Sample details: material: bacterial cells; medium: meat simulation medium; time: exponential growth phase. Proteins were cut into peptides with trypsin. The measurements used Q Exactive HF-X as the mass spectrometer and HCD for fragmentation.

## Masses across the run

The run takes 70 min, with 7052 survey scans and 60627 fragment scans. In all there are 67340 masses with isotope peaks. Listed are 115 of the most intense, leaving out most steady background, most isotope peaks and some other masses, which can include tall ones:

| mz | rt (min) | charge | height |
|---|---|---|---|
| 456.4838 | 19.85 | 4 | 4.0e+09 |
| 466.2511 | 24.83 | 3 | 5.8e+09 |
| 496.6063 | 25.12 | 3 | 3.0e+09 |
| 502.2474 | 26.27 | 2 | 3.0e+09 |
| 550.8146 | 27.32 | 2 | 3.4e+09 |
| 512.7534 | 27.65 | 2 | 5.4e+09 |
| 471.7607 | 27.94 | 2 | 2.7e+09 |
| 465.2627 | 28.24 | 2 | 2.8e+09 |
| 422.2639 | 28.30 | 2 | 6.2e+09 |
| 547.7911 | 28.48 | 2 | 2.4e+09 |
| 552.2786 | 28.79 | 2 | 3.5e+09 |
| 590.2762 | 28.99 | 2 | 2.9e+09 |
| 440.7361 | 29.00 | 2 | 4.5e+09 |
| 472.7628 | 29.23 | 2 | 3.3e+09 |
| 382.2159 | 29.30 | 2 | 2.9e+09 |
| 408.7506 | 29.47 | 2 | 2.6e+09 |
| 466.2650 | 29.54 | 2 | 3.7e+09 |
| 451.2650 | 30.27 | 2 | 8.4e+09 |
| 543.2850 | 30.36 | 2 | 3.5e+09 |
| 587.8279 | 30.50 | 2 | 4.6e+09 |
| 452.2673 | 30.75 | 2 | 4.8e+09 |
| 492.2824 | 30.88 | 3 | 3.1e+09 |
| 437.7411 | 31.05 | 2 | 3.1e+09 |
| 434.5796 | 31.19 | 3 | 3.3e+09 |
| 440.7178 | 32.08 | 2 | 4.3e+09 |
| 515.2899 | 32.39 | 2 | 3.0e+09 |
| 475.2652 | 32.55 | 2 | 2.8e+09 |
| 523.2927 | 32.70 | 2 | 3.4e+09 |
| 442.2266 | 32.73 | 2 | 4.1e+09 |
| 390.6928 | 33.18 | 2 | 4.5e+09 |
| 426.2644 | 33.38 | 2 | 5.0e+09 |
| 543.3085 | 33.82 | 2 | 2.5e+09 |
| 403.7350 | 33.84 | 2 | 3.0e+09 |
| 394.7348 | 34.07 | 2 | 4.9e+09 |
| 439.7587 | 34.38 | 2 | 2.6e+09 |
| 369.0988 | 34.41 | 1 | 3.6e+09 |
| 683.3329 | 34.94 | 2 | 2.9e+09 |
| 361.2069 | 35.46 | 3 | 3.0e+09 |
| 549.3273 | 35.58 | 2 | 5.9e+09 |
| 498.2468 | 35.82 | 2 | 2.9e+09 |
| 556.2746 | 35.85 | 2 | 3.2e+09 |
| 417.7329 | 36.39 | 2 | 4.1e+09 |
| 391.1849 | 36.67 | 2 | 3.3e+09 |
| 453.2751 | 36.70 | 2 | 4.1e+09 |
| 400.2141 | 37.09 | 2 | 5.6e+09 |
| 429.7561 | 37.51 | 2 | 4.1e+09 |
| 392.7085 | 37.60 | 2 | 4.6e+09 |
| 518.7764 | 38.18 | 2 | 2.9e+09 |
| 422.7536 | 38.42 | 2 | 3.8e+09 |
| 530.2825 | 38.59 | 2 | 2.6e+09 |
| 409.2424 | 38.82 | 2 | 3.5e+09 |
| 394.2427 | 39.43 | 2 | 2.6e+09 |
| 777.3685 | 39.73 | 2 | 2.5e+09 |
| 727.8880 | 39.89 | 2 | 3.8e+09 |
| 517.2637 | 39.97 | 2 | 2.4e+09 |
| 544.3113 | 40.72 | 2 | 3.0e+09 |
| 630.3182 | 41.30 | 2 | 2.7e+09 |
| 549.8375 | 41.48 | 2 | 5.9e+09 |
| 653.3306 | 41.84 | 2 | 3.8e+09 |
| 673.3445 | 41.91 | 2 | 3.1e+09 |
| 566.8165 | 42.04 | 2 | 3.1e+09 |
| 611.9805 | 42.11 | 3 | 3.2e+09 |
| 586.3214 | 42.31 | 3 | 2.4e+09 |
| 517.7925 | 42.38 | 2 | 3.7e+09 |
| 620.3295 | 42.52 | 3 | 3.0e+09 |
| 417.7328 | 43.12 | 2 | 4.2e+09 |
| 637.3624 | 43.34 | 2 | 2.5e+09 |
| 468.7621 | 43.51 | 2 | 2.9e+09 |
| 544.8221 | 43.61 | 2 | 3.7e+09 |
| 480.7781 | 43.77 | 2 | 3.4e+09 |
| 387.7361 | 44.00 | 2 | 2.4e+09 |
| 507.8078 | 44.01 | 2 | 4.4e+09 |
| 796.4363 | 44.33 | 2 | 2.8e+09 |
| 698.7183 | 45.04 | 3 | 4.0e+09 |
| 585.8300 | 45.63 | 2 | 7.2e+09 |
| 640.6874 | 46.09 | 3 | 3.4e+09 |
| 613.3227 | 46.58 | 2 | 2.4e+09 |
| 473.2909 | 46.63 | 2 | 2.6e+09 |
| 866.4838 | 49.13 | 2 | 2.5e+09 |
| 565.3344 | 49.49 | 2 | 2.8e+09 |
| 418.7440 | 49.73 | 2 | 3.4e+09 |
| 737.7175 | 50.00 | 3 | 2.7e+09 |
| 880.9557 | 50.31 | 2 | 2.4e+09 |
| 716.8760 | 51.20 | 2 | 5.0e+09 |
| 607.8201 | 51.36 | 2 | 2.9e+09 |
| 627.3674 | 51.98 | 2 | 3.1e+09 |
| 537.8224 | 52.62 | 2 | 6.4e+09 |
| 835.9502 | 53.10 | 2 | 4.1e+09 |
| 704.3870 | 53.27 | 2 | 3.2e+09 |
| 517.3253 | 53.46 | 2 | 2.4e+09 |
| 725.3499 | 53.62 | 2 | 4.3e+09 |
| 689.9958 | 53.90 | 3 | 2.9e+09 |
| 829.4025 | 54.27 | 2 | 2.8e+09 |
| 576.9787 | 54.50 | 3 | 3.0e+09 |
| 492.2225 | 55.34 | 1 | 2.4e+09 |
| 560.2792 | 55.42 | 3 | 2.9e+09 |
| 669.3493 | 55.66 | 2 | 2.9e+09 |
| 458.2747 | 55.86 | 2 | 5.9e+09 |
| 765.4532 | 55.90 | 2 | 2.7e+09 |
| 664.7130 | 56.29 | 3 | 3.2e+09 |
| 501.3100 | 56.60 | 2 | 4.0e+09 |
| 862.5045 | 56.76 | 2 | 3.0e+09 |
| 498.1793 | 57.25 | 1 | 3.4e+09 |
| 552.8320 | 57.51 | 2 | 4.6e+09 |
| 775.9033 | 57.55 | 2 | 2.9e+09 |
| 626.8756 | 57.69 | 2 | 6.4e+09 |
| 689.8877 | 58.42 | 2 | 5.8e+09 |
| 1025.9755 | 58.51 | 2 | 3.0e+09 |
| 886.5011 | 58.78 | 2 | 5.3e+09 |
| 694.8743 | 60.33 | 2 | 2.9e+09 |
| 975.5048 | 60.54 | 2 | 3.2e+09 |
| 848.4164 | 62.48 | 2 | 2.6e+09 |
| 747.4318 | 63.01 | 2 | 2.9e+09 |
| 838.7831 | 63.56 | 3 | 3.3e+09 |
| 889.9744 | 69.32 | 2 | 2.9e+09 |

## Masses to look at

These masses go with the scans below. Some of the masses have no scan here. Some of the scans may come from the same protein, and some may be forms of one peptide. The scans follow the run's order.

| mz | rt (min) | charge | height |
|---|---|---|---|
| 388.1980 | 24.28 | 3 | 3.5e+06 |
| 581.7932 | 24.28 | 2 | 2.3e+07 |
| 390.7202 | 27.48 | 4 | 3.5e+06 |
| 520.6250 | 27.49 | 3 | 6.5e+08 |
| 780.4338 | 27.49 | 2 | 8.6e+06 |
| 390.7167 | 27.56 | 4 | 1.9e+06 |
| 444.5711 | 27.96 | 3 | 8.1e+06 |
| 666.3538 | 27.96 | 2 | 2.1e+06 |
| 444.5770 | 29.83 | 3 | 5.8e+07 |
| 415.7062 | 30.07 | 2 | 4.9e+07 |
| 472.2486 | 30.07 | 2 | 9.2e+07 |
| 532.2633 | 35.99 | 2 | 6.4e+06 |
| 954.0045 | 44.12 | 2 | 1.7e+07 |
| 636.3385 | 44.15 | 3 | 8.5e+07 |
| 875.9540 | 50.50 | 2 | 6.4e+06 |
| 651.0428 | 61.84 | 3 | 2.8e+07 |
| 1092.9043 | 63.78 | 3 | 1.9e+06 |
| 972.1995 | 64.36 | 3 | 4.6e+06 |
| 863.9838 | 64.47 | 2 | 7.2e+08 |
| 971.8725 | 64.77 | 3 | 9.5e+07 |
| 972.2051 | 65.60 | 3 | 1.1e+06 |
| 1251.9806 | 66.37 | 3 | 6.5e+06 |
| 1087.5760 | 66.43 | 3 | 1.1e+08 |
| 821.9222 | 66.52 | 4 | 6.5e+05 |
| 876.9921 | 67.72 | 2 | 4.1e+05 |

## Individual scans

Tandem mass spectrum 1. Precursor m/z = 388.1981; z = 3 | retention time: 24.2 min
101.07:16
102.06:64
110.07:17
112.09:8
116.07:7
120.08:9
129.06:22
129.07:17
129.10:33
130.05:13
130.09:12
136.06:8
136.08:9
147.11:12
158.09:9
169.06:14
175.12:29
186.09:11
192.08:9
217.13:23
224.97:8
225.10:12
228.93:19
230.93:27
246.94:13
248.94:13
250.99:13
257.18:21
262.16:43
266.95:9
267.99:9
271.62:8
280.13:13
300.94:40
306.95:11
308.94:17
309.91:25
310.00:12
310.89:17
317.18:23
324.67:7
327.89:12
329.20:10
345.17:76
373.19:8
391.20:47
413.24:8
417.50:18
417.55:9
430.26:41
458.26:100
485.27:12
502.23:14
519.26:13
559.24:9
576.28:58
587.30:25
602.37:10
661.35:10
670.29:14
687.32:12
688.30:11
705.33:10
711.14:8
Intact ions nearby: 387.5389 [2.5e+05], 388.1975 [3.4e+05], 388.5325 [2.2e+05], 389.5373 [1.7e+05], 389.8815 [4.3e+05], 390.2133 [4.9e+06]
Labelled peaks: 175.12 [y1 +R]; 262.16 [y2 +S]; 391.20 [y3 +E]; 519.26 [y4 +Q]; 576.28 [y5 +G]; 705.33 [y6 +E]; 345.17 [b3 +RGM]; 458.26 [b4 +I]; 587.30 [b5 +E]; 158.09 [y1-NH3]; 373.19 [y3-H2O]; 502.23 [y4-NH3]; 559.24 [y5-NH3]; 280.13 [y5-NH3++]; 687.32 [y6-H2O]; 688.30 [y6-NH3]; 317.18 [a3]; 430.26 [a4]; 186.09 [int. GQ]; 101.07 [immonium Q]; 102.06 [immonium E]; 112.09 [immonium R-NH3]
Candidate: RGMIEGQESR
Estimated confidence: 0.99
Source protein: Elongation factor G (fusA, A0AB35FZQ1)

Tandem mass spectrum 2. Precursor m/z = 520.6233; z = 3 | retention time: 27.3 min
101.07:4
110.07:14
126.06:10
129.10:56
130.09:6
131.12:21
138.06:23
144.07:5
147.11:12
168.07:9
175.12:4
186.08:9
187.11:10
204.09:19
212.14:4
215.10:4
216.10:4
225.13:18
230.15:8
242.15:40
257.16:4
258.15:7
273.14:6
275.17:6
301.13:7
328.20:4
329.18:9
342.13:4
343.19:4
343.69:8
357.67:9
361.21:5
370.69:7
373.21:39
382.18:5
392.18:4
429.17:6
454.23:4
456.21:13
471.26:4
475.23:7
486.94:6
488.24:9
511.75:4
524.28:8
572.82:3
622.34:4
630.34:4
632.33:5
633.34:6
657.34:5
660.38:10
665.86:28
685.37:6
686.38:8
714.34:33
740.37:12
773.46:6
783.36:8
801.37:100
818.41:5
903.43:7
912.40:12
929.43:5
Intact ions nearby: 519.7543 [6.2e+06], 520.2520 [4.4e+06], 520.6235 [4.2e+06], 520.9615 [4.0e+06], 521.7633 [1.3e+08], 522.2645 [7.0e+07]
Labelled peaks: 147.11 [y1 +K]; 275.17 [y2 +Q]; 660.38 [y6]; 773.46 [y7 +L]; 572.82 [y10++ +QDK]; 630.34 [y11++ +D]; 665.86 [y12++ +A]; 486.94 [y13+++ +K]; 230.15 [b2 +TK]; 129.10 [y1-H2O]; 130.09 [y1-NH3]; 257.16 [y2-H2O]; 258.15 [y2-NH3]; 657.34 [y12-NH3++]; 212.14 [b2-H2O]; 101.07 [immonium Q]
Candidate: TKADQDKLSNAIQK
Estimated confidence: 0.90
Source protein: Elongation factor G (fusA, A0AB35FZQ1)

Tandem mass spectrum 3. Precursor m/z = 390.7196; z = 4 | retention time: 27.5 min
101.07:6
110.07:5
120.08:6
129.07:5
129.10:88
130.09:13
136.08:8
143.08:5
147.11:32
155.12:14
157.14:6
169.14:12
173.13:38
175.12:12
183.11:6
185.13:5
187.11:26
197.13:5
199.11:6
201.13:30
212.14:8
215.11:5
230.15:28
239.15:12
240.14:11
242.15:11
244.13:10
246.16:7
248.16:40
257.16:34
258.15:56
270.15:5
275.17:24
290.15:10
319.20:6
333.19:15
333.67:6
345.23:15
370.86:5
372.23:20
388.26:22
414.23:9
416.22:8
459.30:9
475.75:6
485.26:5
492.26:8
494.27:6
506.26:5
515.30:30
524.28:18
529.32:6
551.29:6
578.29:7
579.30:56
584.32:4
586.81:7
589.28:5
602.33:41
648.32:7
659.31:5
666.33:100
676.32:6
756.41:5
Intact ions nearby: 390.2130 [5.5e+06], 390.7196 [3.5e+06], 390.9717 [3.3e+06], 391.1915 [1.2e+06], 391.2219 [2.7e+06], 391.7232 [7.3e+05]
The same neutral mass as scan 2, in a different charge state and at about the same time. Recurring here: scan 2's b2, y1 and y2.
Labelled peaks: 147.11 [y1 +K]; 275.17 [y2 +Q]; 388.26 [y3 +I]; 459.30 [y4 +A]; 230.15 [b2 +TK]; 416.22 [b4 +AD]; 659.31 [b6 +QD]; 494.27 [b9++ +KLS]; 551.29 [b10++ +N]; 586.81 [b11++ +A]; 129.10 [y1-H2O]; 130.09 [y1-NH3]; 257.16 [y2-H2O]; 258.15 [y2-NH3]; 212.14 [b2-H2O]; 485.26 [b9-H2O++]; 578.29 [b11-NH3++]; 101.07 [immonium Q]
Candidate: TKADQDKLSNAIQK
Estimated confidence: 0.99
Source protein: Elongation factor G (fusA, A0AB35FZQ1)
Likely co-fragmented peptide: ISSM[Oxidation]VAR (2+), giving 175.12 [y1]; 201.13 [b2]; 246.16 [y2]; 345.23 [y3]; 492.26 [y4]; 579.30 [y5]; 666.33 [y6]

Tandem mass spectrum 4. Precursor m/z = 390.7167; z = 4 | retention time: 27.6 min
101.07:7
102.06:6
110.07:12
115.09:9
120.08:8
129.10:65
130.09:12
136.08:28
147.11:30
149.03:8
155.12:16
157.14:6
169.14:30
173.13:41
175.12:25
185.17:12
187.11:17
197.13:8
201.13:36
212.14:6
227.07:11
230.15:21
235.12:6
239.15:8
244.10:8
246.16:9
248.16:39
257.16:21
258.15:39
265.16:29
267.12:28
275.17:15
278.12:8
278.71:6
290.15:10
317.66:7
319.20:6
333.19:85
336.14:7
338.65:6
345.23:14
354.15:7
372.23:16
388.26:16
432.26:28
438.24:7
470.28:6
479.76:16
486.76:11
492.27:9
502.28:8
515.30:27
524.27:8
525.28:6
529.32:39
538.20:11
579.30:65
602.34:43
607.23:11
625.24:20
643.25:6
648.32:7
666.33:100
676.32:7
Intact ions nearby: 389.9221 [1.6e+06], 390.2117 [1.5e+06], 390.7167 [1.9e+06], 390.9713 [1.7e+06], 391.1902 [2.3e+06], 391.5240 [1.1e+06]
Same neutral mass as scan 2, at another charge and at about the same time. The peaks in common include scan 2's b2, y1 and y2.
Labelled peaks: 147.11 [y1 +K]; 275.17 [y2 +Q]; 388.26 [y3 +I]; 230.15 [b2 +TK]; 129.10 [y1-H2O]; 130.09 [y1-NH3]; 258.15 [y2-NH3]; 212.14 [b2-H2O]
Candidate: TKADQDKLSNAIQK
Estimated confidence: 0.90
Source protein: Elongation factor G (fusA, A0AB35FZQ1)

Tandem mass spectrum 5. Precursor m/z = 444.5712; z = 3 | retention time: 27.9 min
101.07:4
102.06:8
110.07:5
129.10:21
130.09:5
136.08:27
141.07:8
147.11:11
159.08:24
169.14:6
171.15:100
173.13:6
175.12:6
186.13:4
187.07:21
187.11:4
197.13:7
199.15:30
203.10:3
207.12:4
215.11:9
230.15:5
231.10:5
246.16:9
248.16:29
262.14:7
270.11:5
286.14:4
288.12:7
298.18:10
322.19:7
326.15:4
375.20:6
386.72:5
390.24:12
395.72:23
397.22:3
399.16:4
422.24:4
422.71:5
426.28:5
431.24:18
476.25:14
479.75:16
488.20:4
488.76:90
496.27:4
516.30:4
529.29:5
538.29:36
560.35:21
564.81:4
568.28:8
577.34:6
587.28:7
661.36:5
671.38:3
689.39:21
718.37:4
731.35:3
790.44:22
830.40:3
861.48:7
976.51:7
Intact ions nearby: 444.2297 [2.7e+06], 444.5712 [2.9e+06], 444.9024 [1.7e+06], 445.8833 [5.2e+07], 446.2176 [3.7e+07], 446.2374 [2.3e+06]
Labelled peaks: no assignments
Candidate: not identified

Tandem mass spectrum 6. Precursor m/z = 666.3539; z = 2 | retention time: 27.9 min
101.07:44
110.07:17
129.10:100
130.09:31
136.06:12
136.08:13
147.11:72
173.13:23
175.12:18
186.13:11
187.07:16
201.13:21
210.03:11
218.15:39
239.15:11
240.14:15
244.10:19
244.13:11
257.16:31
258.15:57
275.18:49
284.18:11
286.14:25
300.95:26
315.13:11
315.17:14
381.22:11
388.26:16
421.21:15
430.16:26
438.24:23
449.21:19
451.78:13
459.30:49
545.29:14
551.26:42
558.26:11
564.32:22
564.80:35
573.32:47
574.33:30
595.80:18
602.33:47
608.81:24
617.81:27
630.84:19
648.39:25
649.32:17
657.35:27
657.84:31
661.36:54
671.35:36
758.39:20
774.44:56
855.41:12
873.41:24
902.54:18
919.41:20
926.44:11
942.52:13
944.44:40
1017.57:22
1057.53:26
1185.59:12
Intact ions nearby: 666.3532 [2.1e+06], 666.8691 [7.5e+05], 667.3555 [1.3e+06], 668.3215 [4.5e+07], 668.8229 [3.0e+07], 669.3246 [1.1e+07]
Compared with scan 4, the neutral mass is about 228.14 Da lighter. Recurring here: that scan's y1, y2 and y3.
Labelled peaks: 147.11 [y1 +K]; 275.18 [y2 +Q]; 388.26 [y3 +I]; 459.30 [y4 +A]; 574.33 [y5 +N[Deamidated]]; 661.36 [y6 +S]; 774.44 [y7 +L]; 902.54 [y8 +K]; 451.78 [y8++]; 1017.57 [y9 +D]; 573.32 [y10++ +Q]; 630.84 [y11++ +D]; 187.07 [b2 +AD]; 315.13 [b3 +Q]; 430.16 [b4 +D]; 558.26 [b5 +K]; 671.35 [b6 +L]; 758.39 [b7 +S]; 873.41 [b8 +N[Deamidated]]; 944.44 [b9 +A]; 1057.53 [b10 +I]; 1185.59 [b11 +Q]; 129.10 [y1-H2O]; 130.09 [y1-NH3]; 257.16 [y2-H2O]; 258.15 [y2-NH3]; 564.32 [y10-H2O++]; 564.80 [y10-NH3++]; 926.44 [b9-H2O]; 657.35 [precursor-H2O++]; 657.84 [precursor-NH3++]; 173.13 [int. LS-CO]; 201.13 [int. LS]; 244.10 [int. DQ]; 244.13 [int. DK]; 101.07 [immonium Q]
Candidate: ADQDKLSN[Deamidated]AIQK
Estimated confidence: 0.99
Source protein: Elongation factor G (fusA, A0AB35FZQ1)

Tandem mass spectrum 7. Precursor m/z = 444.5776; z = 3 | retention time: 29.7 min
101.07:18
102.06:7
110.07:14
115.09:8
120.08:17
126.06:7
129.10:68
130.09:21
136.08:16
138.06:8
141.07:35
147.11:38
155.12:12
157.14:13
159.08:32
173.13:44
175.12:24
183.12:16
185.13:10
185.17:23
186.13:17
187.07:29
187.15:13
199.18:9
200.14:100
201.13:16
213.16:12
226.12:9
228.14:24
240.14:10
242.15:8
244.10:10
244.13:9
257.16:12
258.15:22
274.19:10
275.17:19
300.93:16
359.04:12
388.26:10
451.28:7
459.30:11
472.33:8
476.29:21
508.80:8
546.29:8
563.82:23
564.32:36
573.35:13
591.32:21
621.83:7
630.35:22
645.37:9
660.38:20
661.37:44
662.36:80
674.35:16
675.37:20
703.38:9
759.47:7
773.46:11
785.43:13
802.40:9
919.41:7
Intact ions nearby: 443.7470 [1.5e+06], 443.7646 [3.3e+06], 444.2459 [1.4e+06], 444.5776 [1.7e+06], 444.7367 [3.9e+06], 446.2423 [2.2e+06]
Labelled peaks: 147.11 [y1 +K]; 275.17 [y2 +Q]; 388.26 [y3 +I]; 459.30 [y4 +A]; 573.35 [y5 +N]; 660.38 [y6 +S]; 773.46 [y7 +L]; 451.28 [y8++ +K]; 508.80 [y9++ +D]; 630.35 [y11++ +DQ]; 187.07 [b2 +AD]; 129.10 [y1-H2O]; 130.09 [y1-NH3]; 257.16 [y2-H2O]; 258.15 [y2-NH3]; 563.82 [y10-H2O++]; 564.32 [y10-NH3++]; 621.83 [y11-NH3++]; 159.08 [a2]; 101.07 [immonium Q]
Candidate: ADQDKLSNAIQK picked at isotope +1
Estimated confidence: 0.99
Source protein: Elongation factor G (fusA, A0AB35FZQ1)

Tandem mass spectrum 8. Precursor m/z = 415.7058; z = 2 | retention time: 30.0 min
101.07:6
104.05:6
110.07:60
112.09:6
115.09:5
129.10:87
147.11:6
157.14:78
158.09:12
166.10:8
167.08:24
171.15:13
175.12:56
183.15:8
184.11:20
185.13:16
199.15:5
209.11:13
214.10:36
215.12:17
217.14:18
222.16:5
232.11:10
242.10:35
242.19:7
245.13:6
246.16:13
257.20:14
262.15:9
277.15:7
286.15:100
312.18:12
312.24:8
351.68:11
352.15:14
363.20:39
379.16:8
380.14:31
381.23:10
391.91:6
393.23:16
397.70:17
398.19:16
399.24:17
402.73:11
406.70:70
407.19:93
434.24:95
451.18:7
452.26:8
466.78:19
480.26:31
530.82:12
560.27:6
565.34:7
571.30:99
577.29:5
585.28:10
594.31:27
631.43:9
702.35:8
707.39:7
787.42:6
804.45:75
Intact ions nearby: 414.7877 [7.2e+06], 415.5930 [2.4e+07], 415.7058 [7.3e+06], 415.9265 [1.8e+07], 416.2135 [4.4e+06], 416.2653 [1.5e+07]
Labelled peaks: 175.12 [y1 +R]; 262.15 [y2 +S]; 363.20 [y3 +T]; 434.24 [y4 +A]; 571.30 [y5 +H]; 286.15 [y5++]; 702.35 [y6 +M]; 351.68 [y6++]; 158.09 [y1-NH3]; 245.13 [y2-NH3]; 277.15 [y5-H2O++]; 242.10 [b2-H2O]; 379.16 [b3-H2O]; 380.14 [b3-NH3]; 451.18 [b4-NH3]; 101.07 [a1]; 232.11 [a2]; 406.70 [precursor-H2O++]; 407.19 [precursor-NH3++]; 209.11 [int. HA]; 104.05 [immonium M]; 110.07 [immonium H]; 112.09 [immonium R-NH3]
Candidate: QMHATSR
Estimated confidence: 0.99
Source protein: Elongation factor G (fusA, A0AB35FZQ1)

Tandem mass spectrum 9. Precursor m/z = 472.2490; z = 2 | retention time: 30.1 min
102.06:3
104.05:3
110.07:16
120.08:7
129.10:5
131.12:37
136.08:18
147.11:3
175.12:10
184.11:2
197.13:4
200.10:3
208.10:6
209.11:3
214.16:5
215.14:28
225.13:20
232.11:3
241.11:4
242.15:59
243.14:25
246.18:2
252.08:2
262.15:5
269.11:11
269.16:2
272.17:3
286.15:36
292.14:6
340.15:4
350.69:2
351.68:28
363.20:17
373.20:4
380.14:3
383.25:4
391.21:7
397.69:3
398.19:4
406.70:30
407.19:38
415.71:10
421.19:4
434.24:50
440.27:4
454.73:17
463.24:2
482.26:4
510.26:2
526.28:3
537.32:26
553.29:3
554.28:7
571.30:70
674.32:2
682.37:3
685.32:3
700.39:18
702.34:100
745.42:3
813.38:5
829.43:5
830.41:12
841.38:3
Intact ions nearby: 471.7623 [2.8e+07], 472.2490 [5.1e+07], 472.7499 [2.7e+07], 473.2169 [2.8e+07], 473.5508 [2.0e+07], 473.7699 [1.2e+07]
Relative to scan 8, the neutral mass is about 113.09 Da heavier. The two peak together, so the shorter may have broken off the longer in the ion source. The peaks in common include scan 8's y1, y2, y3, y4, y5, y5++, y6 and y6++.
Labelled peaks: 175.12 [y1 +R]; 262.15 [y2 +S]; 363.20 [y3 +T]; 434.24 [y4 +A]; 571.30 [y5 +H]; 286.15 [y5++]; 702.34 [y6 +M]; 351.68 [y6++]; 830.41 [y7 +Q]; 415.71 [y7++]; 242.15 [b2 +LQ]; 373.20 [b3 +M]; 510.26 [b4 +H]; 553.29 [y5-H2O]; 554.28 [y5-NH3]; 685.32 [y6-NH3]; 813.38 [y7-NH3]; 406.70 [y7-H2O++]; 407.19 [y7-NH3++]; 225.13 [b2-NH3]; 214.16 [a2]; 482.26 [a4]; 463.24 [precursor-H2O++]; 209.11 [int. HA]; 241.11 [int. MH-CO]; 269.11 [int. MH]; 340.15 [int. MHA]; 104.05 [immonium M]; 110.07 [immonium H]
Candidate: LQMHATSR
Estimated confidence: 0.99
Source protein: Elongation factor G (fusA, A0AB35FZQ1)

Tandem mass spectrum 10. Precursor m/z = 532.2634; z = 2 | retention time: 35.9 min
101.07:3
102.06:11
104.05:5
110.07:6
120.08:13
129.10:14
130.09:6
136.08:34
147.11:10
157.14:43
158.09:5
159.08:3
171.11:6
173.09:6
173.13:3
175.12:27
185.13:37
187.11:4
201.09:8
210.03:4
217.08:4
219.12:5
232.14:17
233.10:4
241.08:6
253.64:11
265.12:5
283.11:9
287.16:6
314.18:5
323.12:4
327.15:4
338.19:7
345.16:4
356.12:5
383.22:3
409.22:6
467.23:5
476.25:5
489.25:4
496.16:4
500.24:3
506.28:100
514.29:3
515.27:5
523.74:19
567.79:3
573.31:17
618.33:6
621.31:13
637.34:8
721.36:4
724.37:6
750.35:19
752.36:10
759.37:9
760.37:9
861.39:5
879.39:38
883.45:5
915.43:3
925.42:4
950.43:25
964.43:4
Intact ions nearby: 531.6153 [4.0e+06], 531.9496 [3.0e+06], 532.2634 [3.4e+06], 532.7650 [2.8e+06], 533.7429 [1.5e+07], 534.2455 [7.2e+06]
Labelled peaks: 175.12 [y1 +R]; 409.22 [y3 +SF]; 506.28 [y4 +P]; 253.64 [y4++]; 621.31 [y5 +D]; 750.35 [y6 +E]; 879.39 [y7 +E]; 950.43 [y8 +A]; 185.13 [b2 +LA]; 314.18 [b3 +E]; 158.09 [y1-NH3]; 489.25 [y4-NH3]; 157.14 [a2]; 523.74 [precursor-NH3++]; 173.09 [int. AE-CO]; 201.09 [int. AE]; 102.06 [immonium E]; 120.08 [immonium F]
Candidate: LAEEDPSFR
Estimated confidence: 0.99
Source protein: Elongation factor G (fusA, A0AB35FZQ1)

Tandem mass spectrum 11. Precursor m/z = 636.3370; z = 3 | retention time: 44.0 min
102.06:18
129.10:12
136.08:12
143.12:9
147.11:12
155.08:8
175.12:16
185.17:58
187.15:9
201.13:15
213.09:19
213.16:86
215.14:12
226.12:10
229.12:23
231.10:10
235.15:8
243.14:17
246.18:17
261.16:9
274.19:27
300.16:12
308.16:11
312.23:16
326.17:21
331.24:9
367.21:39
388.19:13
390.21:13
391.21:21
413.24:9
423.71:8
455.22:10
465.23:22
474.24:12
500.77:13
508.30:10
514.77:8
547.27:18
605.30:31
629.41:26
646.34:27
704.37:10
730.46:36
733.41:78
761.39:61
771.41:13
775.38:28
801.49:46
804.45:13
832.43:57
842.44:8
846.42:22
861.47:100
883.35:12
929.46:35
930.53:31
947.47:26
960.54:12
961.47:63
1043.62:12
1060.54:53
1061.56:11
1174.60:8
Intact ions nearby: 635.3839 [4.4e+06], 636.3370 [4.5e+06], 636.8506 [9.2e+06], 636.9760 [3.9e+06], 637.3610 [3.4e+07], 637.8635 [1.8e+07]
Labelled peaks: 175.12 [y1 +R]; 508.30 [y4 +VAY]; 733.41 [y6 +PQ]; 367.21 [y6++]; 804.45 [y7 +A]; 861.47 [y8 +G]; 960.54 [y9 +V]; 547.27 [b4]; 646.34 [b5 +V]; 775.38 [b6 +E]; 388.19 [b6++]; 846.42 [b7 +A]; 423.71 [b7++]; 947.47 [b8 +T]; 474.24 [b8++]; 1174.60 [b11 +VGA]; 929.46 [b8-H2O]; 465.23 [b8-H2O++]; 514.77 [b9-H2O++]; 226.12 [int. GAP]; 300.16 [int. VEA]; 102.06 [immonium E]; 136.08 [immonium Y]
Candidate: REFNVEATVGAPQVAYR
Estimated confidence: 0.99
Source protein: Elongation factor G (fusA, A0AB35FZQ1)
Likely co-fragmented peptide: VLVEAGVSEDVR (2+), giving 213.16 [b2]; 274.19 [y2]; 312.23 [b3]; 605.30 [y5]; 704.37 [y6]; 761.39 [y7]; 832.43 [y8]; 961.47 [y9]; 1060.54 [y10]

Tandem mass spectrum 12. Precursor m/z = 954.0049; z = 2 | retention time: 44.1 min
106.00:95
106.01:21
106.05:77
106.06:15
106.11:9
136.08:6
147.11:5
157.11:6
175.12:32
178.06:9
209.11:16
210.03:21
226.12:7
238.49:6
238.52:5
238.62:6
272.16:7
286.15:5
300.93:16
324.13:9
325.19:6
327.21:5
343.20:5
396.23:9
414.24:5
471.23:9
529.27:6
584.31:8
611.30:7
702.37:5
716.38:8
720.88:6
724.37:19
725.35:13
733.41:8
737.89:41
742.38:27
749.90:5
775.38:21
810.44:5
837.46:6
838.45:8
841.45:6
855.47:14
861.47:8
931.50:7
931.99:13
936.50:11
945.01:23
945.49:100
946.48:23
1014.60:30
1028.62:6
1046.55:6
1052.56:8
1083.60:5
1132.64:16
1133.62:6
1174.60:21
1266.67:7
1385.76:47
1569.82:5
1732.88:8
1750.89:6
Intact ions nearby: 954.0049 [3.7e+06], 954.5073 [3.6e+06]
The same neutral mass as scan 11, at another charge and at about the same time. Recurring here: scan 11's b6, b11, y1, y6 and y8.
Labelled peaks: 175.12 [y1 +R]; 733.41 [y6]; 861.47 [y8 +GA]; 1132.64 [y11 +ATV]; 737.89 [y14++ +NVE]; 1750.89 [y16 +EF]; 286.15 [b2 +RE]; 775.38 [b6]; 1046.55 [b9 +ATV]; 1174.60 [b11 +GA]; 749.90 [b14++ +PQV]; 1569.82 [b15 +A]; 1732.88 [b16 +Y]; 157.11 [y1-H2O]; 716.38 [y6-NH3]; 945.01 [precursor-H2O++]; 945.49 [precursor-NH3++]; 226.12 [int. GAP]; 272.16 [int. ATV]; 325.19 [int. PQV]; 396.23 [int. APQV]; 136.08 [immonium Y]
Candidate: REFNVEATVGAPQVAYR
Estimated confidence: 0.98
Source protein: Elongation factor G (fusA, A0AB35FZQ1)

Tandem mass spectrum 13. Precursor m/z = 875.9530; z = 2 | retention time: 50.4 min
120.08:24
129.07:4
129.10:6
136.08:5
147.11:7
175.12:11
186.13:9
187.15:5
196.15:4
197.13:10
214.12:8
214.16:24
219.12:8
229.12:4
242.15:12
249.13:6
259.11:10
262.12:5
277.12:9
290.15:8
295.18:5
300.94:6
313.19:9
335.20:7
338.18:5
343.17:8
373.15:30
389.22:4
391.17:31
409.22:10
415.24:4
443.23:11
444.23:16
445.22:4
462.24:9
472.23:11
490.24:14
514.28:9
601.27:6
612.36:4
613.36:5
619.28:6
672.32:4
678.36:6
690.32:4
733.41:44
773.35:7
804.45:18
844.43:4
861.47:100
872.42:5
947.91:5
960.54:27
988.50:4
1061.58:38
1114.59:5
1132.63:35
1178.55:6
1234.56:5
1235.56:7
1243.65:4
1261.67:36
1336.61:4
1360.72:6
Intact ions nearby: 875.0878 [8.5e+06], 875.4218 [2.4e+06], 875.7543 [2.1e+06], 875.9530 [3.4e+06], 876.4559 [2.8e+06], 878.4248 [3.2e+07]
Relative to scan 11, the neutral mass is about 156.10 Da lighter. Recurring here: scan 11's y1, y6, y7, y8 and y9. Shifted by that mass: scan 11's b4 to 391.17 (b3 here), b5 to 490.24 (b4 here), b6 to 619.28 (b5 here), b7 to 690.32 (b6 here).
Labelled peaks: 175.12 [y1 +R]; 338.18 [y2 +Y]; 409.22 [y3 +A]; 733.41 [y6 +PQV]; 804.45 [y7 +A]; 861.47 [y8 +G]; 960.54 [y9 +V]; 1061.58 [y10 +T]; 1132.63 [y11 +A]; 1261.67 [y12 +E]; 277.12 [b2 +EF]; 391.17 [b3 +N]; 490.24 [b4 +V]; 619.28 [b5 +E]; 690.32 [b6 +A]; 1243.65 [y12-H2O]; 259.11 [b2-H2O]; 373.15 [b3-H2O]; 472.23 [b4-H2O]; 601.27 [b5-H2O]; 773.35 [b7-H2O]; 872.42 [b8-H2O]; 249.13 [a2]; 462.24 [a4]; 129.07 [int. GA]; 186.13 [int. NV-CO]; 214.12 [int. NV]; 229.12 [int. VE]; 262.12 [int. FN]; 343.17 [int. NVE]; 120.08 [immonium F]; 136.08 [immonium Y]
Candidate: EFNVEATVGAPQVAYR
Estimated confidence: 0.99
Source protein: Elongation factor G (fusA, A0AB35FZQ1)

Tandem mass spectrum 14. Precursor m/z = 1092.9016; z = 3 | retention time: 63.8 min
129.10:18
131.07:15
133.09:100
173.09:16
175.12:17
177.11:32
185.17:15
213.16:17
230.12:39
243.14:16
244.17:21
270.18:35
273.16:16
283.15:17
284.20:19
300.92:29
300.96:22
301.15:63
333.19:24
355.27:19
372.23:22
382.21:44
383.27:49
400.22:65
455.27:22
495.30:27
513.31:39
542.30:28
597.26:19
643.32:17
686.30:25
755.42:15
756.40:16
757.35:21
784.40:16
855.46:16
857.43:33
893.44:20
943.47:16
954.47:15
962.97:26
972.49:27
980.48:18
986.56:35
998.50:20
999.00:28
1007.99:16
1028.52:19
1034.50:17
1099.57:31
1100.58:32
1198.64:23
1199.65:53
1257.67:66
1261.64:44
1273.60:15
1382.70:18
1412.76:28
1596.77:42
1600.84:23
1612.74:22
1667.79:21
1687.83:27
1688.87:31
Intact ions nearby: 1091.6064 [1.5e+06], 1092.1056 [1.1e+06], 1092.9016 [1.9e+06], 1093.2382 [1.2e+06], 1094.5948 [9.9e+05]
Labelled peaks: 175.12 [y1 +R]; 333.19 [y3 +SA]; 1028.52 [y10]; 1596.77 [y15]; 1667.79 [y16 +A]; 1261.64 [y24++]; 1382.70 [y26++ +LE]; 173.09 [b2 +TA]; 230.12 [b3 +G]; 301.15 [b4 +A]; 400.22 [b5 +V]; 513.31 [b6 +I]; 954.47 [y9-NH3]; 283.15 [b4-H2O]; 382.21 [b5-H2O]; 495.30 [b6-H2O]; 273.16 [a4]; 372.23 [a5]; 284.20 [int. AVI]; 643.32 [int. PIM[Oxidation]AVD]
Candidate: TAGAVILEPIM[Oxidation]AVDIVAPEDNLGDVMGHVSAR
Estimated confidence: 0.90
Source protein: Elongation factor G (fusA, A0AB35FZQ1)
Likely co-fragmented peptide: VIGLLSGMNVVELSDISPNPK (2+), giving 213.16 [b2]; 244.17 [y2]; 270.18 [b3]; 383.27 [b4]; 455.27 [y4]; 542.30 [y5]; 1099.57 [y10]; 1198.64 [y11]

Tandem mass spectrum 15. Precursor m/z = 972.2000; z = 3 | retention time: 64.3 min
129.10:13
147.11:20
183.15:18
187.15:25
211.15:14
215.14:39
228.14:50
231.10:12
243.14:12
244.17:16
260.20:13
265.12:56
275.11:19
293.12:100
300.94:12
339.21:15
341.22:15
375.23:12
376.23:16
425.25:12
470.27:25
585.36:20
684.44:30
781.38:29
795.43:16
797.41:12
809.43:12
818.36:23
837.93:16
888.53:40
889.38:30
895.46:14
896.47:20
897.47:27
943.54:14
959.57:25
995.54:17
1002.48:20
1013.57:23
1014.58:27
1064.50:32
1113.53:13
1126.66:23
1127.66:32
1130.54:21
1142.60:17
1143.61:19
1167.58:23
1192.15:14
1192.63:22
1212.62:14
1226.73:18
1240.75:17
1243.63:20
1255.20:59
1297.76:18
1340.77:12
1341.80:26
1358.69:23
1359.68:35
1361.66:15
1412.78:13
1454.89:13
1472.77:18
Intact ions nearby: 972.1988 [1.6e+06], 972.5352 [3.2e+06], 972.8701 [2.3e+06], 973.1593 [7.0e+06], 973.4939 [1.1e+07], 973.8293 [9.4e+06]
Labelled peaks: 147.11 [y1 +K]; 260.20 [y2 +L]; 375.23 [y3 +D]; 684.44 [y6 +PLV]; 888.53 [y8 +GF]; 959.57 [y9 +A]; 585.36 [y11++ +PL]; 1226.73 [y12 +G]; 1297.76 [y13 +A]; 1412.78 [y14 +N[Deamidated]]; 1013.57 [y20++]; 1255.20 [y25++]; 293.12 [b2 +EY]; 129.10 [y1-H2O]; 275.11 [b2-H2O]; 1212.62 [b24-NH3++]; 265.12 [a2]; 339.21 [int. AGPL]; 425.25 [int. PLVD]
Candidate: EYIPSVEAGLKDSLN[Deamidated]AGPLAGFPLVDLK
Estimated confidence: 0.85
Next best: other, 0.15
Source protein: Elongation factor G (fusA, A0AB35FZQ1)

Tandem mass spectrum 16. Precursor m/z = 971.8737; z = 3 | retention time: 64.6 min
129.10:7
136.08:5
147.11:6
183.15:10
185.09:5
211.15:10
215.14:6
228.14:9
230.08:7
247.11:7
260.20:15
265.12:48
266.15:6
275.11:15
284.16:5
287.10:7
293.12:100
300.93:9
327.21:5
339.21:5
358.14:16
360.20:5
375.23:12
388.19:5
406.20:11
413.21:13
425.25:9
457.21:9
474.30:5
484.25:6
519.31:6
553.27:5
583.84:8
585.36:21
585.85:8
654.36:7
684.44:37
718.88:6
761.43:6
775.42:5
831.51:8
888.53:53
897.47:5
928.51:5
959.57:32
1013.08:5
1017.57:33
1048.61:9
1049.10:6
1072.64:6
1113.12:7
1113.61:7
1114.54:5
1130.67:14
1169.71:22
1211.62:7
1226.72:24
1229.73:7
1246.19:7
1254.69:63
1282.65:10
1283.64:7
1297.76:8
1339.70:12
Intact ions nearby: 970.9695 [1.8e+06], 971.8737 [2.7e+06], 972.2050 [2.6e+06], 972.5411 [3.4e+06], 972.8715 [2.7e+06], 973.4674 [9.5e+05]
Against scan 15, this peptide measures about 0.98 Da lighter. Shared peaks include that scan's y2, y3, y6, y8, y9, y11++, y12 and y13. Moved by the same mass, divided by the ion's charge: that scan's y20++ to 1013.08, y25++ to 1254.69.
Labelled peaks: 147.11 [y1 +K]; 260.20 [y2 +L]; 375.23 [y3 +D]; 474.30 [y4 +V]; 684.44 [y6 +PL]; 831.51 [y7 +F]; 888.53 [y8 +G]; 959.57 [y9 +A]; 1072.64 [y10 +L]; 1169.71 [y11 +P]; 585.36 [y11++]; 1226.72 [y12 +G]; 1297.76 [y13 +A]; 1013.08 [y20++]; 1048.61 [y21++ +A]; 1113.12 [y22++ +E]; 1254.69 [y25++ +PSV]; 293.12 [b2 +EY]; 406.20 [b3 +I]; 129.10 [y1-H2O]; 1246.19 [y25-NH3++]; 275.11 [b2-H2O]; 388.19 [b3-H2O]; 265.12 [a2]; 183.15 [int. IP-CO]; 185.09 [int. PS]; 211.15 [int. IP]; 228.14 [int. LN]; 266.15 [int. PSV-H2O]; 284.16 [int. PSV]; 339.21 [int. AGPL]; 413.21 [int. PSVE]; 425.25 [int. PLVD]; 484.25 [int. PSVEA]; 136.08 [immonium Y]
Candidate: EYIPSVEAGLKDSLNAGPLAGFPLVDLK
Estimated confidence: 0.99
Source protein: Elongation factor G (fusA, A0AB35FZQ1)

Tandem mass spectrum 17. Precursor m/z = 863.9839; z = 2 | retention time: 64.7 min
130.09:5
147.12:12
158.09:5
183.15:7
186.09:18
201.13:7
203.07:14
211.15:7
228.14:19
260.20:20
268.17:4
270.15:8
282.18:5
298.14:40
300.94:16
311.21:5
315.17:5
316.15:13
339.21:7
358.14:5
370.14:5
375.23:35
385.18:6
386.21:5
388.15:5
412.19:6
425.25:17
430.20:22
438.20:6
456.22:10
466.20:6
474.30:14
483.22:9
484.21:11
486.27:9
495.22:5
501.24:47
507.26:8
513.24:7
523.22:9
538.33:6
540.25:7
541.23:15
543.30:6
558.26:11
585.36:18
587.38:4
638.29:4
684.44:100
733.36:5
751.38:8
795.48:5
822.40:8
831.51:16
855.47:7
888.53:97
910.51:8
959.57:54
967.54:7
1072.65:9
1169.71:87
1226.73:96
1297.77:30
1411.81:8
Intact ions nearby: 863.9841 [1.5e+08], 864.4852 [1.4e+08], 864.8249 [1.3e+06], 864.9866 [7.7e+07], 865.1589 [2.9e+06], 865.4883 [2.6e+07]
Against scan 16, the neutral mass is about 1186.65 Da lighter. The peaks in common include that scan's y7, y8, y9, y10, y11, y11++, y12 and y13.
Labelled peaks: 147.12 [y1 +K]; 260.20 [y2 +L]; 375.23 [y3 +D]; 474.30 [y4 +V]; 587.38 [y5 +L]; 684.44 [y6 +P]; 831.51 [y7 +F]; 888.53 [y8 +G]; 959.57 [y9 +A]; 1072.65 [y10 +L]; 1169.71 [y11 +P]; 585.36 [y11++]; 1226.73 [y12 +G]; 1297.77 [y13 +A]; 1411.81 [y14 +N]; 203.07 [b2 +DS]; 316.15 [b3 +L]; 430.20 [b4 +N]; 501.24 [b5 +A]; 558.26 [b6 +G]; 130.09 [y1-NH3]; 298.14 [b3-H2O]; 412.19 [b4-H2O]; 483.22 [b5-H2O]; 484.21 [b5-NH3]; 540.25 [b6-H2O]; 541.23 [b6-NH3]; 638.29 [b7-NH3]; 751.38 [b8-NH3]; 822.40 [b9-NH3]; 855.47 [precursor-NH3++]; 158.09 [int. NA-CO]; 183.15 [int. PL-CO]; 186.09 [int. NA]; 201.13 [int. SL]; 211.15 [int. PL]; 228.14 [int. LN]; 268.17 [int. GPL]; 282.18 [int. PLA]; 315.17 [int. SLN]; 339.21 [int. AGPL]; 386.21 [int. SLNA]; 425.25 [int. PLVD]; 486.27 [int. PLAGF]; 538.33 [int. PLVDL]
Candidate: DSLNAGPLAGFPLVDLK
Estimated confidence: 0.99
Source protein: Elongation factor G (fusA, A0AB35FZQ1)

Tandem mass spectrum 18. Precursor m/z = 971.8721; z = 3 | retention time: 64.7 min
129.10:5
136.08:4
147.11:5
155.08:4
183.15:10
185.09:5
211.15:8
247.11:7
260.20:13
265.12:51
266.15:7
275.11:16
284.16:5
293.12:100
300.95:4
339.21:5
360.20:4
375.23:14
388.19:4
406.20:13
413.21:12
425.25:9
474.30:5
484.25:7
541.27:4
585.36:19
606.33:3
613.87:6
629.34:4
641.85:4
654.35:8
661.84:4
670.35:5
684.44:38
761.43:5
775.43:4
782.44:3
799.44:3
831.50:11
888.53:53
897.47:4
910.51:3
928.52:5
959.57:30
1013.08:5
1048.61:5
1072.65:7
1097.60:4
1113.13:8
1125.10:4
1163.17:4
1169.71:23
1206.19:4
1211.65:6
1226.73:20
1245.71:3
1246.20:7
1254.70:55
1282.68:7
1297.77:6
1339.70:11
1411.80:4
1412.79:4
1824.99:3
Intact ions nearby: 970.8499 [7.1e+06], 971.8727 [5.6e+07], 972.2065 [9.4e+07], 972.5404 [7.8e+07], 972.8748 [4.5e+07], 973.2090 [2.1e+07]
The same precursor as scan 16 and at about the same time. The peaks in common include that scan's y11, y11++, y12, y13, y20++, y21++, y22++ and y25++.
Labelled peaks: 147.11 [y1 +K]; 260.20 [y2 +L]; 375.23 [y3 +D]; 474.30 [y4 +V]; 684.44 [y6 +PL]; 831.50 [y7 +F]; 888.53 [y8 +G]; 959.57 [y9 +A]; 1072.65 [y10 +L]; 1169.71 [y11 +P]; 585.36 [y11++]; 1226.73 [y12 +G]; 613.87 [y12++]; 1297.77 [y13 +A]; 1411.80 [y14 +N]; 1013.08 [y20++]; 1048.61 [y21++ +A]; 1113.13 [y22++ +E]; 1254.70 [y25++ +PSV]; 293.12 [b2 +EY]; 406.20 [b3 +I]; 129.10 [y1-H2O]; 1246.20 [y25-NH3++]; 275.11 [b2-H2O]; 388.19 [b3-H2O]; 1211.65 [b24-H2O++]; 265.12 [a2]; 155.08 [int. GP]; 183.15 [int. IP-CO]; 185.09 [int. PS]; 211.15 [int. IP]; 266.15 [int. PSV-H2O]; 284.16 [int. PSV]; 339.21 [int. AGPL]; 413.21 [int. PSVE]; 425.25 [int. PLVD]; 484.25 [int. PSVEA]; 541.27 [int. PSVEAG]; 136.08 [immonium Y]
Candidate: EYIPSVEAGLKDSLNAGPLAGFPLVDLK
Estimated confidence: 0.99
Source protein: Elongation factor G (fusA, A0AB35FZQ1)

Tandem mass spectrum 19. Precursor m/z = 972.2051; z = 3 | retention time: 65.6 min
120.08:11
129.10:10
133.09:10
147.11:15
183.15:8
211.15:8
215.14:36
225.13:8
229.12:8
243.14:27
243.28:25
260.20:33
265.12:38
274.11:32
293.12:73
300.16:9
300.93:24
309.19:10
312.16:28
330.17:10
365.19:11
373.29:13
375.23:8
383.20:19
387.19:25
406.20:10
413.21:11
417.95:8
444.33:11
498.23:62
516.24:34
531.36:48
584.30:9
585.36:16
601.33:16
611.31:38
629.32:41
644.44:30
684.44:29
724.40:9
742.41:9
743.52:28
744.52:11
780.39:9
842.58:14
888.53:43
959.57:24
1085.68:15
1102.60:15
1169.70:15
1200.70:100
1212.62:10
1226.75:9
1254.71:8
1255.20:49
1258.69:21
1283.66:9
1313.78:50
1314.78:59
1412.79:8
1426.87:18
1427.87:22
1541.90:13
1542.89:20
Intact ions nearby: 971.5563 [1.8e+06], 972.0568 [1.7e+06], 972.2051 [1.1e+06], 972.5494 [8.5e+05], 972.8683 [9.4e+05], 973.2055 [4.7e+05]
The same precursor as scan 15. The peaks in common include that scan's y2, y3, y6, y8, y9, y11++, y14 and y25++.
Labelled peaks: 147.11 [y1 +K]; 260.20 [y2 +L]; 375.23 [y3 +D]; 684.44 [y6 +PLV]; 888.53 [y8 +GF]; 959.57 [y9 +A]; 1169.70 [y11 +PL]; 585.36 [y11++]; 1412.79 [y14 +N[Deamidated]AG]; 1255.20 [y25++]; 293.12 [b2 +EY]; 406.20 [b3 +I]; 129.10 [y1-H2O]; 1212.62 [b24-NH3++]; 265.12 [a2]; 300.16 [int. VEA]; 387.19 [int. SVEA]; 120.08 [immonium F]
Candidate: EYIPSVEAGLKDSLN[Deamidated]AGPLAGFPLVDLK
Estimated confidence: 0.50
Next best: EYIPSVEAGLKDSLNAGPLAGFPLVDLK picked at isotope +1, 0.35; other, 0.15
Deamidation and a 13C precursor both add about 1 Da.
Source protein: Elongation factor G (fusA, A0AB35FZQ1)

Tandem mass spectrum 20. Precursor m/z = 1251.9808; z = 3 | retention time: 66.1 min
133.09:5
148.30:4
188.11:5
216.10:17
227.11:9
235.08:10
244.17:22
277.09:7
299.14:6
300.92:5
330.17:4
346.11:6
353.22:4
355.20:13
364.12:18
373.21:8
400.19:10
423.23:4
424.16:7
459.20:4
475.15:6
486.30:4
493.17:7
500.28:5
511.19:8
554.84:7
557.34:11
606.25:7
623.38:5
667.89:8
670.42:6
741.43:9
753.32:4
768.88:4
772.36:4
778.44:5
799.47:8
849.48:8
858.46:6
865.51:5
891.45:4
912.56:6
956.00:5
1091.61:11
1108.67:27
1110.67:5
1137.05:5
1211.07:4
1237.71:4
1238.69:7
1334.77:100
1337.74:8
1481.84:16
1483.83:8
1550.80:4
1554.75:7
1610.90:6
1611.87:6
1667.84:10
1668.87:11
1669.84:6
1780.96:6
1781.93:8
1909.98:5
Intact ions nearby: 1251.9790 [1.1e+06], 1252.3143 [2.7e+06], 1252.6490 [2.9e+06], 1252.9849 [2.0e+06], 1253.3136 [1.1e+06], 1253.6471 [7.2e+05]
Labelled peaks: 244.17 [y2 +PK]; 373.21 [y3 +E]; 486.30 [y4 +I]; 557.34 [y5 +A]; 670.42 [y6 +L]; 799.47 [y7 +E]; 912.56 [y8 +I]; 1108.67 [y10 +PV]; 554.84 [y10++]; 1237.71 [y11 +E]; 1334.77 [y12 +P]; 667.89 [y12++]; 1481.84 [y13 +F]; 741.43 [y13++]; 1610.90 [y14 +E]; 1668.87 [y30++]; 216.10 [b2 +NT]; 1554.75 [b15]; 1667.84 [b16 +I]; 1909.98 [b18 +LE]; 1137.05 [b21++ +SM[Oxidation]E]; 355.20 [y3-H2O]; 1780.96 [y16-CH4SO]; 299.14 [b3-H2O]; 400.19 [b4-H2O]; 772.36 [b8-H2O]; 768.88 [b15-H2O++]; 188.11 [a2]; 227.11 [int. PE]; 235.08 [int. SM[Oxidation]]; 277.09 [int. M[Oxidation]E]; 330.17 [int. LES]; 346.11 [int. ESM[Oxidation]-H2O]; 364.12 [int. ESM[Oxidation]]; 423.23 [int. PEPV]; 424.16 [int. M[Oxidation]EF]; 493.17 [int. ESM[Oxidation]E]; 511.19 [int. SM[Oxidation]EF]; 623.38 [int. PVIELA]
Candidate: NTTTGDSLTAVDHQLILESM[Oxidation]EFPEPVIELAIEPK
Estimated confidence: 0.90
Source protein: Elongation factor G (fusA, A0AB35FZQ1)

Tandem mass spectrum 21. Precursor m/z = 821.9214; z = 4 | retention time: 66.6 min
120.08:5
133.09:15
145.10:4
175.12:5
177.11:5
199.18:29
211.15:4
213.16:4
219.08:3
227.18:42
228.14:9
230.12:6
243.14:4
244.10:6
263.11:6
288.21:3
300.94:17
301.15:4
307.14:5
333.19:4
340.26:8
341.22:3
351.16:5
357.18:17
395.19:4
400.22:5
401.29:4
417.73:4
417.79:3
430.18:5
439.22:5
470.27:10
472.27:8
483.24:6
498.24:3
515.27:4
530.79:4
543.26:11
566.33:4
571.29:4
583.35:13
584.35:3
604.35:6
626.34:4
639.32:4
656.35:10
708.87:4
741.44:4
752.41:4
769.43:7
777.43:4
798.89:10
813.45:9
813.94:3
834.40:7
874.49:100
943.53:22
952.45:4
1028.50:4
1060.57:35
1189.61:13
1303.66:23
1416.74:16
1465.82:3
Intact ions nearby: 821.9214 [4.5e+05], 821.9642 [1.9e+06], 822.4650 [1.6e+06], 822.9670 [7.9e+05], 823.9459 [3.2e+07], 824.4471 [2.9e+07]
Labelled peaks: no assignments
Candidate: unidentified

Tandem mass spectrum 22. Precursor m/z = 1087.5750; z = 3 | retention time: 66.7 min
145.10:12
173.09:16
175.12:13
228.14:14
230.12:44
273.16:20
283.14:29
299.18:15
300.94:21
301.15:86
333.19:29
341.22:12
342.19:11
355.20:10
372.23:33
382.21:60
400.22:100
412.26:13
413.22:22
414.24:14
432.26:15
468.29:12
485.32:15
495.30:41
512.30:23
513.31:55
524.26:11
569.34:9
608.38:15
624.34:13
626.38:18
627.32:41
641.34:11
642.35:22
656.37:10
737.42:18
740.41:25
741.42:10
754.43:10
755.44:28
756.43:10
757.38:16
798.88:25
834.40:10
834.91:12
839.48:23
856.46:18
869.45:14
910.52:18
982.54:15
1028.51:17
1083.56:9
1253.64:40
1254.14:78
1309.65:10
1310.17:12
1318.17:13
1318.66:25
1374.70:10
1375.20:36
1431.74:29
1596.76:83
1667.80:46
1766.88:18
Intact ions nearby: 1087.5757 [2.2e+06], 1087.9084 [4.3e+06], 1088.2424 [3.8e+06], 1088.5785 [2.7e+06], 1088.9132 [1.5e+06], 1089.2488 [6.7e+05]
Against scan 14, the neutral mass is about 15.98 Da lighter. Shared peaks include that scan's b4, b5, b6, y1, y3, y10, y15 and y16. Moved by the same mass, divided by the ion's charge: that scan's y24++ to 1253.64, y26++ to 1374.70.
Labelled peaks: 175.12 [y1 +R]; 333.19 [y3 +SA]; 432.26 [y4 +V]; 757.38 [y7 +MGH]; 856.46 [y8 +V]; 1028.51 [y10 +GD]; 1596.76 [y15]; 798.88 [y15++]; 1667.80 [y16 +A]; 1766.88 [y17 +V]; 1253.64 [y24++]; 1318.17 [y25++ +E]; 1374.70 [y26++ +L]; 173.09 [b2 +TA]; 230.12 [b3 +G]; 301.15 [b4 +A]; 400.22 [b5 +V]; 513.31 [b6 +I]; 755.44 [b8 +LE]; 1309.65 [y25-NH3++]; 283.14 [b4-H2O]; 382.21 [b5-H2O]; 495.30 [b6-H2O]; 608.38 [b7-H2O]; 737.42 [b8-H2O]; 145.10 [a2]; 273.16 [a4]; 372.23 [a5]; 485.32 [a6]; 228.14 [int. NL]; 299.18 [int. AGAV]; 341.22 [int. GAVI]; 413.22 [int. PIMA]; 512.30 [int. PIMAV]; 1254.14 [y24++ isotope]; 1318.66 [y25++ isotope]
Candidate: TAGAVILEPIMAVDIVAPEDNLGDVMGHVSAR
Estimated confidence: 0.90
Source protein: Elongation factor G (fusA, A0AB35FZQ1)

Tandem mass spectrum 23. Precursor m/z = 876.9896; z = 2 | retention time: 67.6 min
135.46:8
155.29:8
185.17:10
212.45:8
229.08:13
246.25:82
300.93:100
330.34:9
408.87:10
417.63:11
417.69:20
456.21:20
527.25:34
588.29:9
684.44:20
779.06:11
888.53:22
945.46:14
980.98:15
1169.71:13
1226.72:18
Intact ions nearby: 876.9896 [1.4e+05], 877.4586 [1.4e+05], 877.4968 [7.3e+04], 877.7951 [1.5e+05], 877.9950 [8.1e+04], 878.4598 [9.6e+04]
Labelled peaks: 684.44 [y6]; 888.53 [y8 +GF]; 1169.71 [y11 +PLA]; 1226.72 [y12 +G]; 229.08 [b2 +[Delta:H(2)C(2)]-DS]; 456.21 [b4 +LN]; 527.25 [b5 +A]
Candidate: [Delta:H(2)C(2)]-DSLNAGPLAGFPLVDLK
Estimated confidence: 0.40
Next best: other, 0.60
Source protein: Elongation factor G (fusA, A0AB35FZQ1), if the peptide is right

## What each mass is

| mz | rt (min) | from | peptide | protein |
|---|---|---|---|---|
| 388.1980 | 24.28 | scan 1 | RGMIEGQESR | fusA |
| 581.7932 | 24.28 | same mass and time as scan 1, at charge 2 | RGMIEGQESR | fusA |
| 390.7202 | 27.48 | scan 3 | TKADQDKLSNAIQK | fusA |
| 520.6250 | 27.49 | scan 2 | TKADQDKLSNAIQK | fusA |
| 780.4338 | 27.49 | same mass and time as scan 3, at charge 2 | TKADQDKLSNAIQK | fusA |
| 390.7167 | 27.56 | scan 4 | TKADQDKLSNAIQK | fusA |
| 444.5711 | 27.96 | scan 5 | unassigned | - |
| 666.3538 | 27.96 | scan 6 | ADQDKLSN[Deamidated]AIQK | fusA |
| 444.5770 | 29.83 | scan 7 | ADQDKLSNAIQK picked at isotope +1 | fusA |
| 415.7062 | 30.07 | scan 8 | QMHATSR | fusA |
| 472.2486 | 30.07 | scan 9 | LQMHATSR | fusA |
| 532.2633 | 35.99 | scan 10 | LAEEDPSFR | fusA |
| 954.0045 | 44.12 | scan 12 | REFNVEATVGAPQVAYR | fusA |
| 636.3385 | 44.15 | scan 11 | REFNVEATVGAPQVAYR | fusA |
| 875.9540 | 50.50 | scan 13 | EFNVEATVGAPQVAYR | fusA |
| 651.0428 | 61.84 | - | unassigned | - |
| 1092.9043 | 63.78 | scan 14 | TAGAVILEPIM[Oxidation]AVDIVAPEDNLGDVMGHVSAR | fusA |
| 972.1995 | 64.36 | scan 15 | EYIPSVEAGLKDSLN[Deamidated]AGPLAGFPLVDLK | fusA |
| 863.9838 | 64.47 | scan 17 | DSLNAGPLAGFPLVDLK | fusA |
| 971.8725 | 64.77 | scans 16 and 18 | EYIPSVEAGLKDSLNAGPLAGFPLVDLK | fusA |
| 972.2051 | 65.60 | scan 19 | EYIPSVEAGLKDSLN[Deamidated]AGPLAGFPLVDLK (uncertain) | fusA |
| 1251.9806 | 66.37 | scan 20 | NTTTGDSLTAVDHQLILESM[Oxidation]EFPEPVIELAIEPK | fusA |
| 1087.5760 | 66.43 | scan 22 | TAGAVILEPIMAVDIVAPEDNLGDVMGHVSAR | fusA |
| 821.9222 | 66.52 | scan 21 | unassigned | - |
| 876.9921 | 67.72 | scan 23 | [Delta:H(2)C(2)]-DSLNAGPLAGFPLVDLK (only a guess) | fusA, if the peptide is right |

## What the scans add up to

- Scans 1, 2, 3, 4, 6, 7, 8, 9, 10, 11, 12, 13, 14, 15, 16, 17, 18, 19, 20 and 22: 12 peptides of Elongation factor G (fusA, A0AB35FZQ1). These scans cover residues 365-372, 391-447, 476-492, 545-572 and 604-645 of its 703 residues. Scan 23 may belong here too.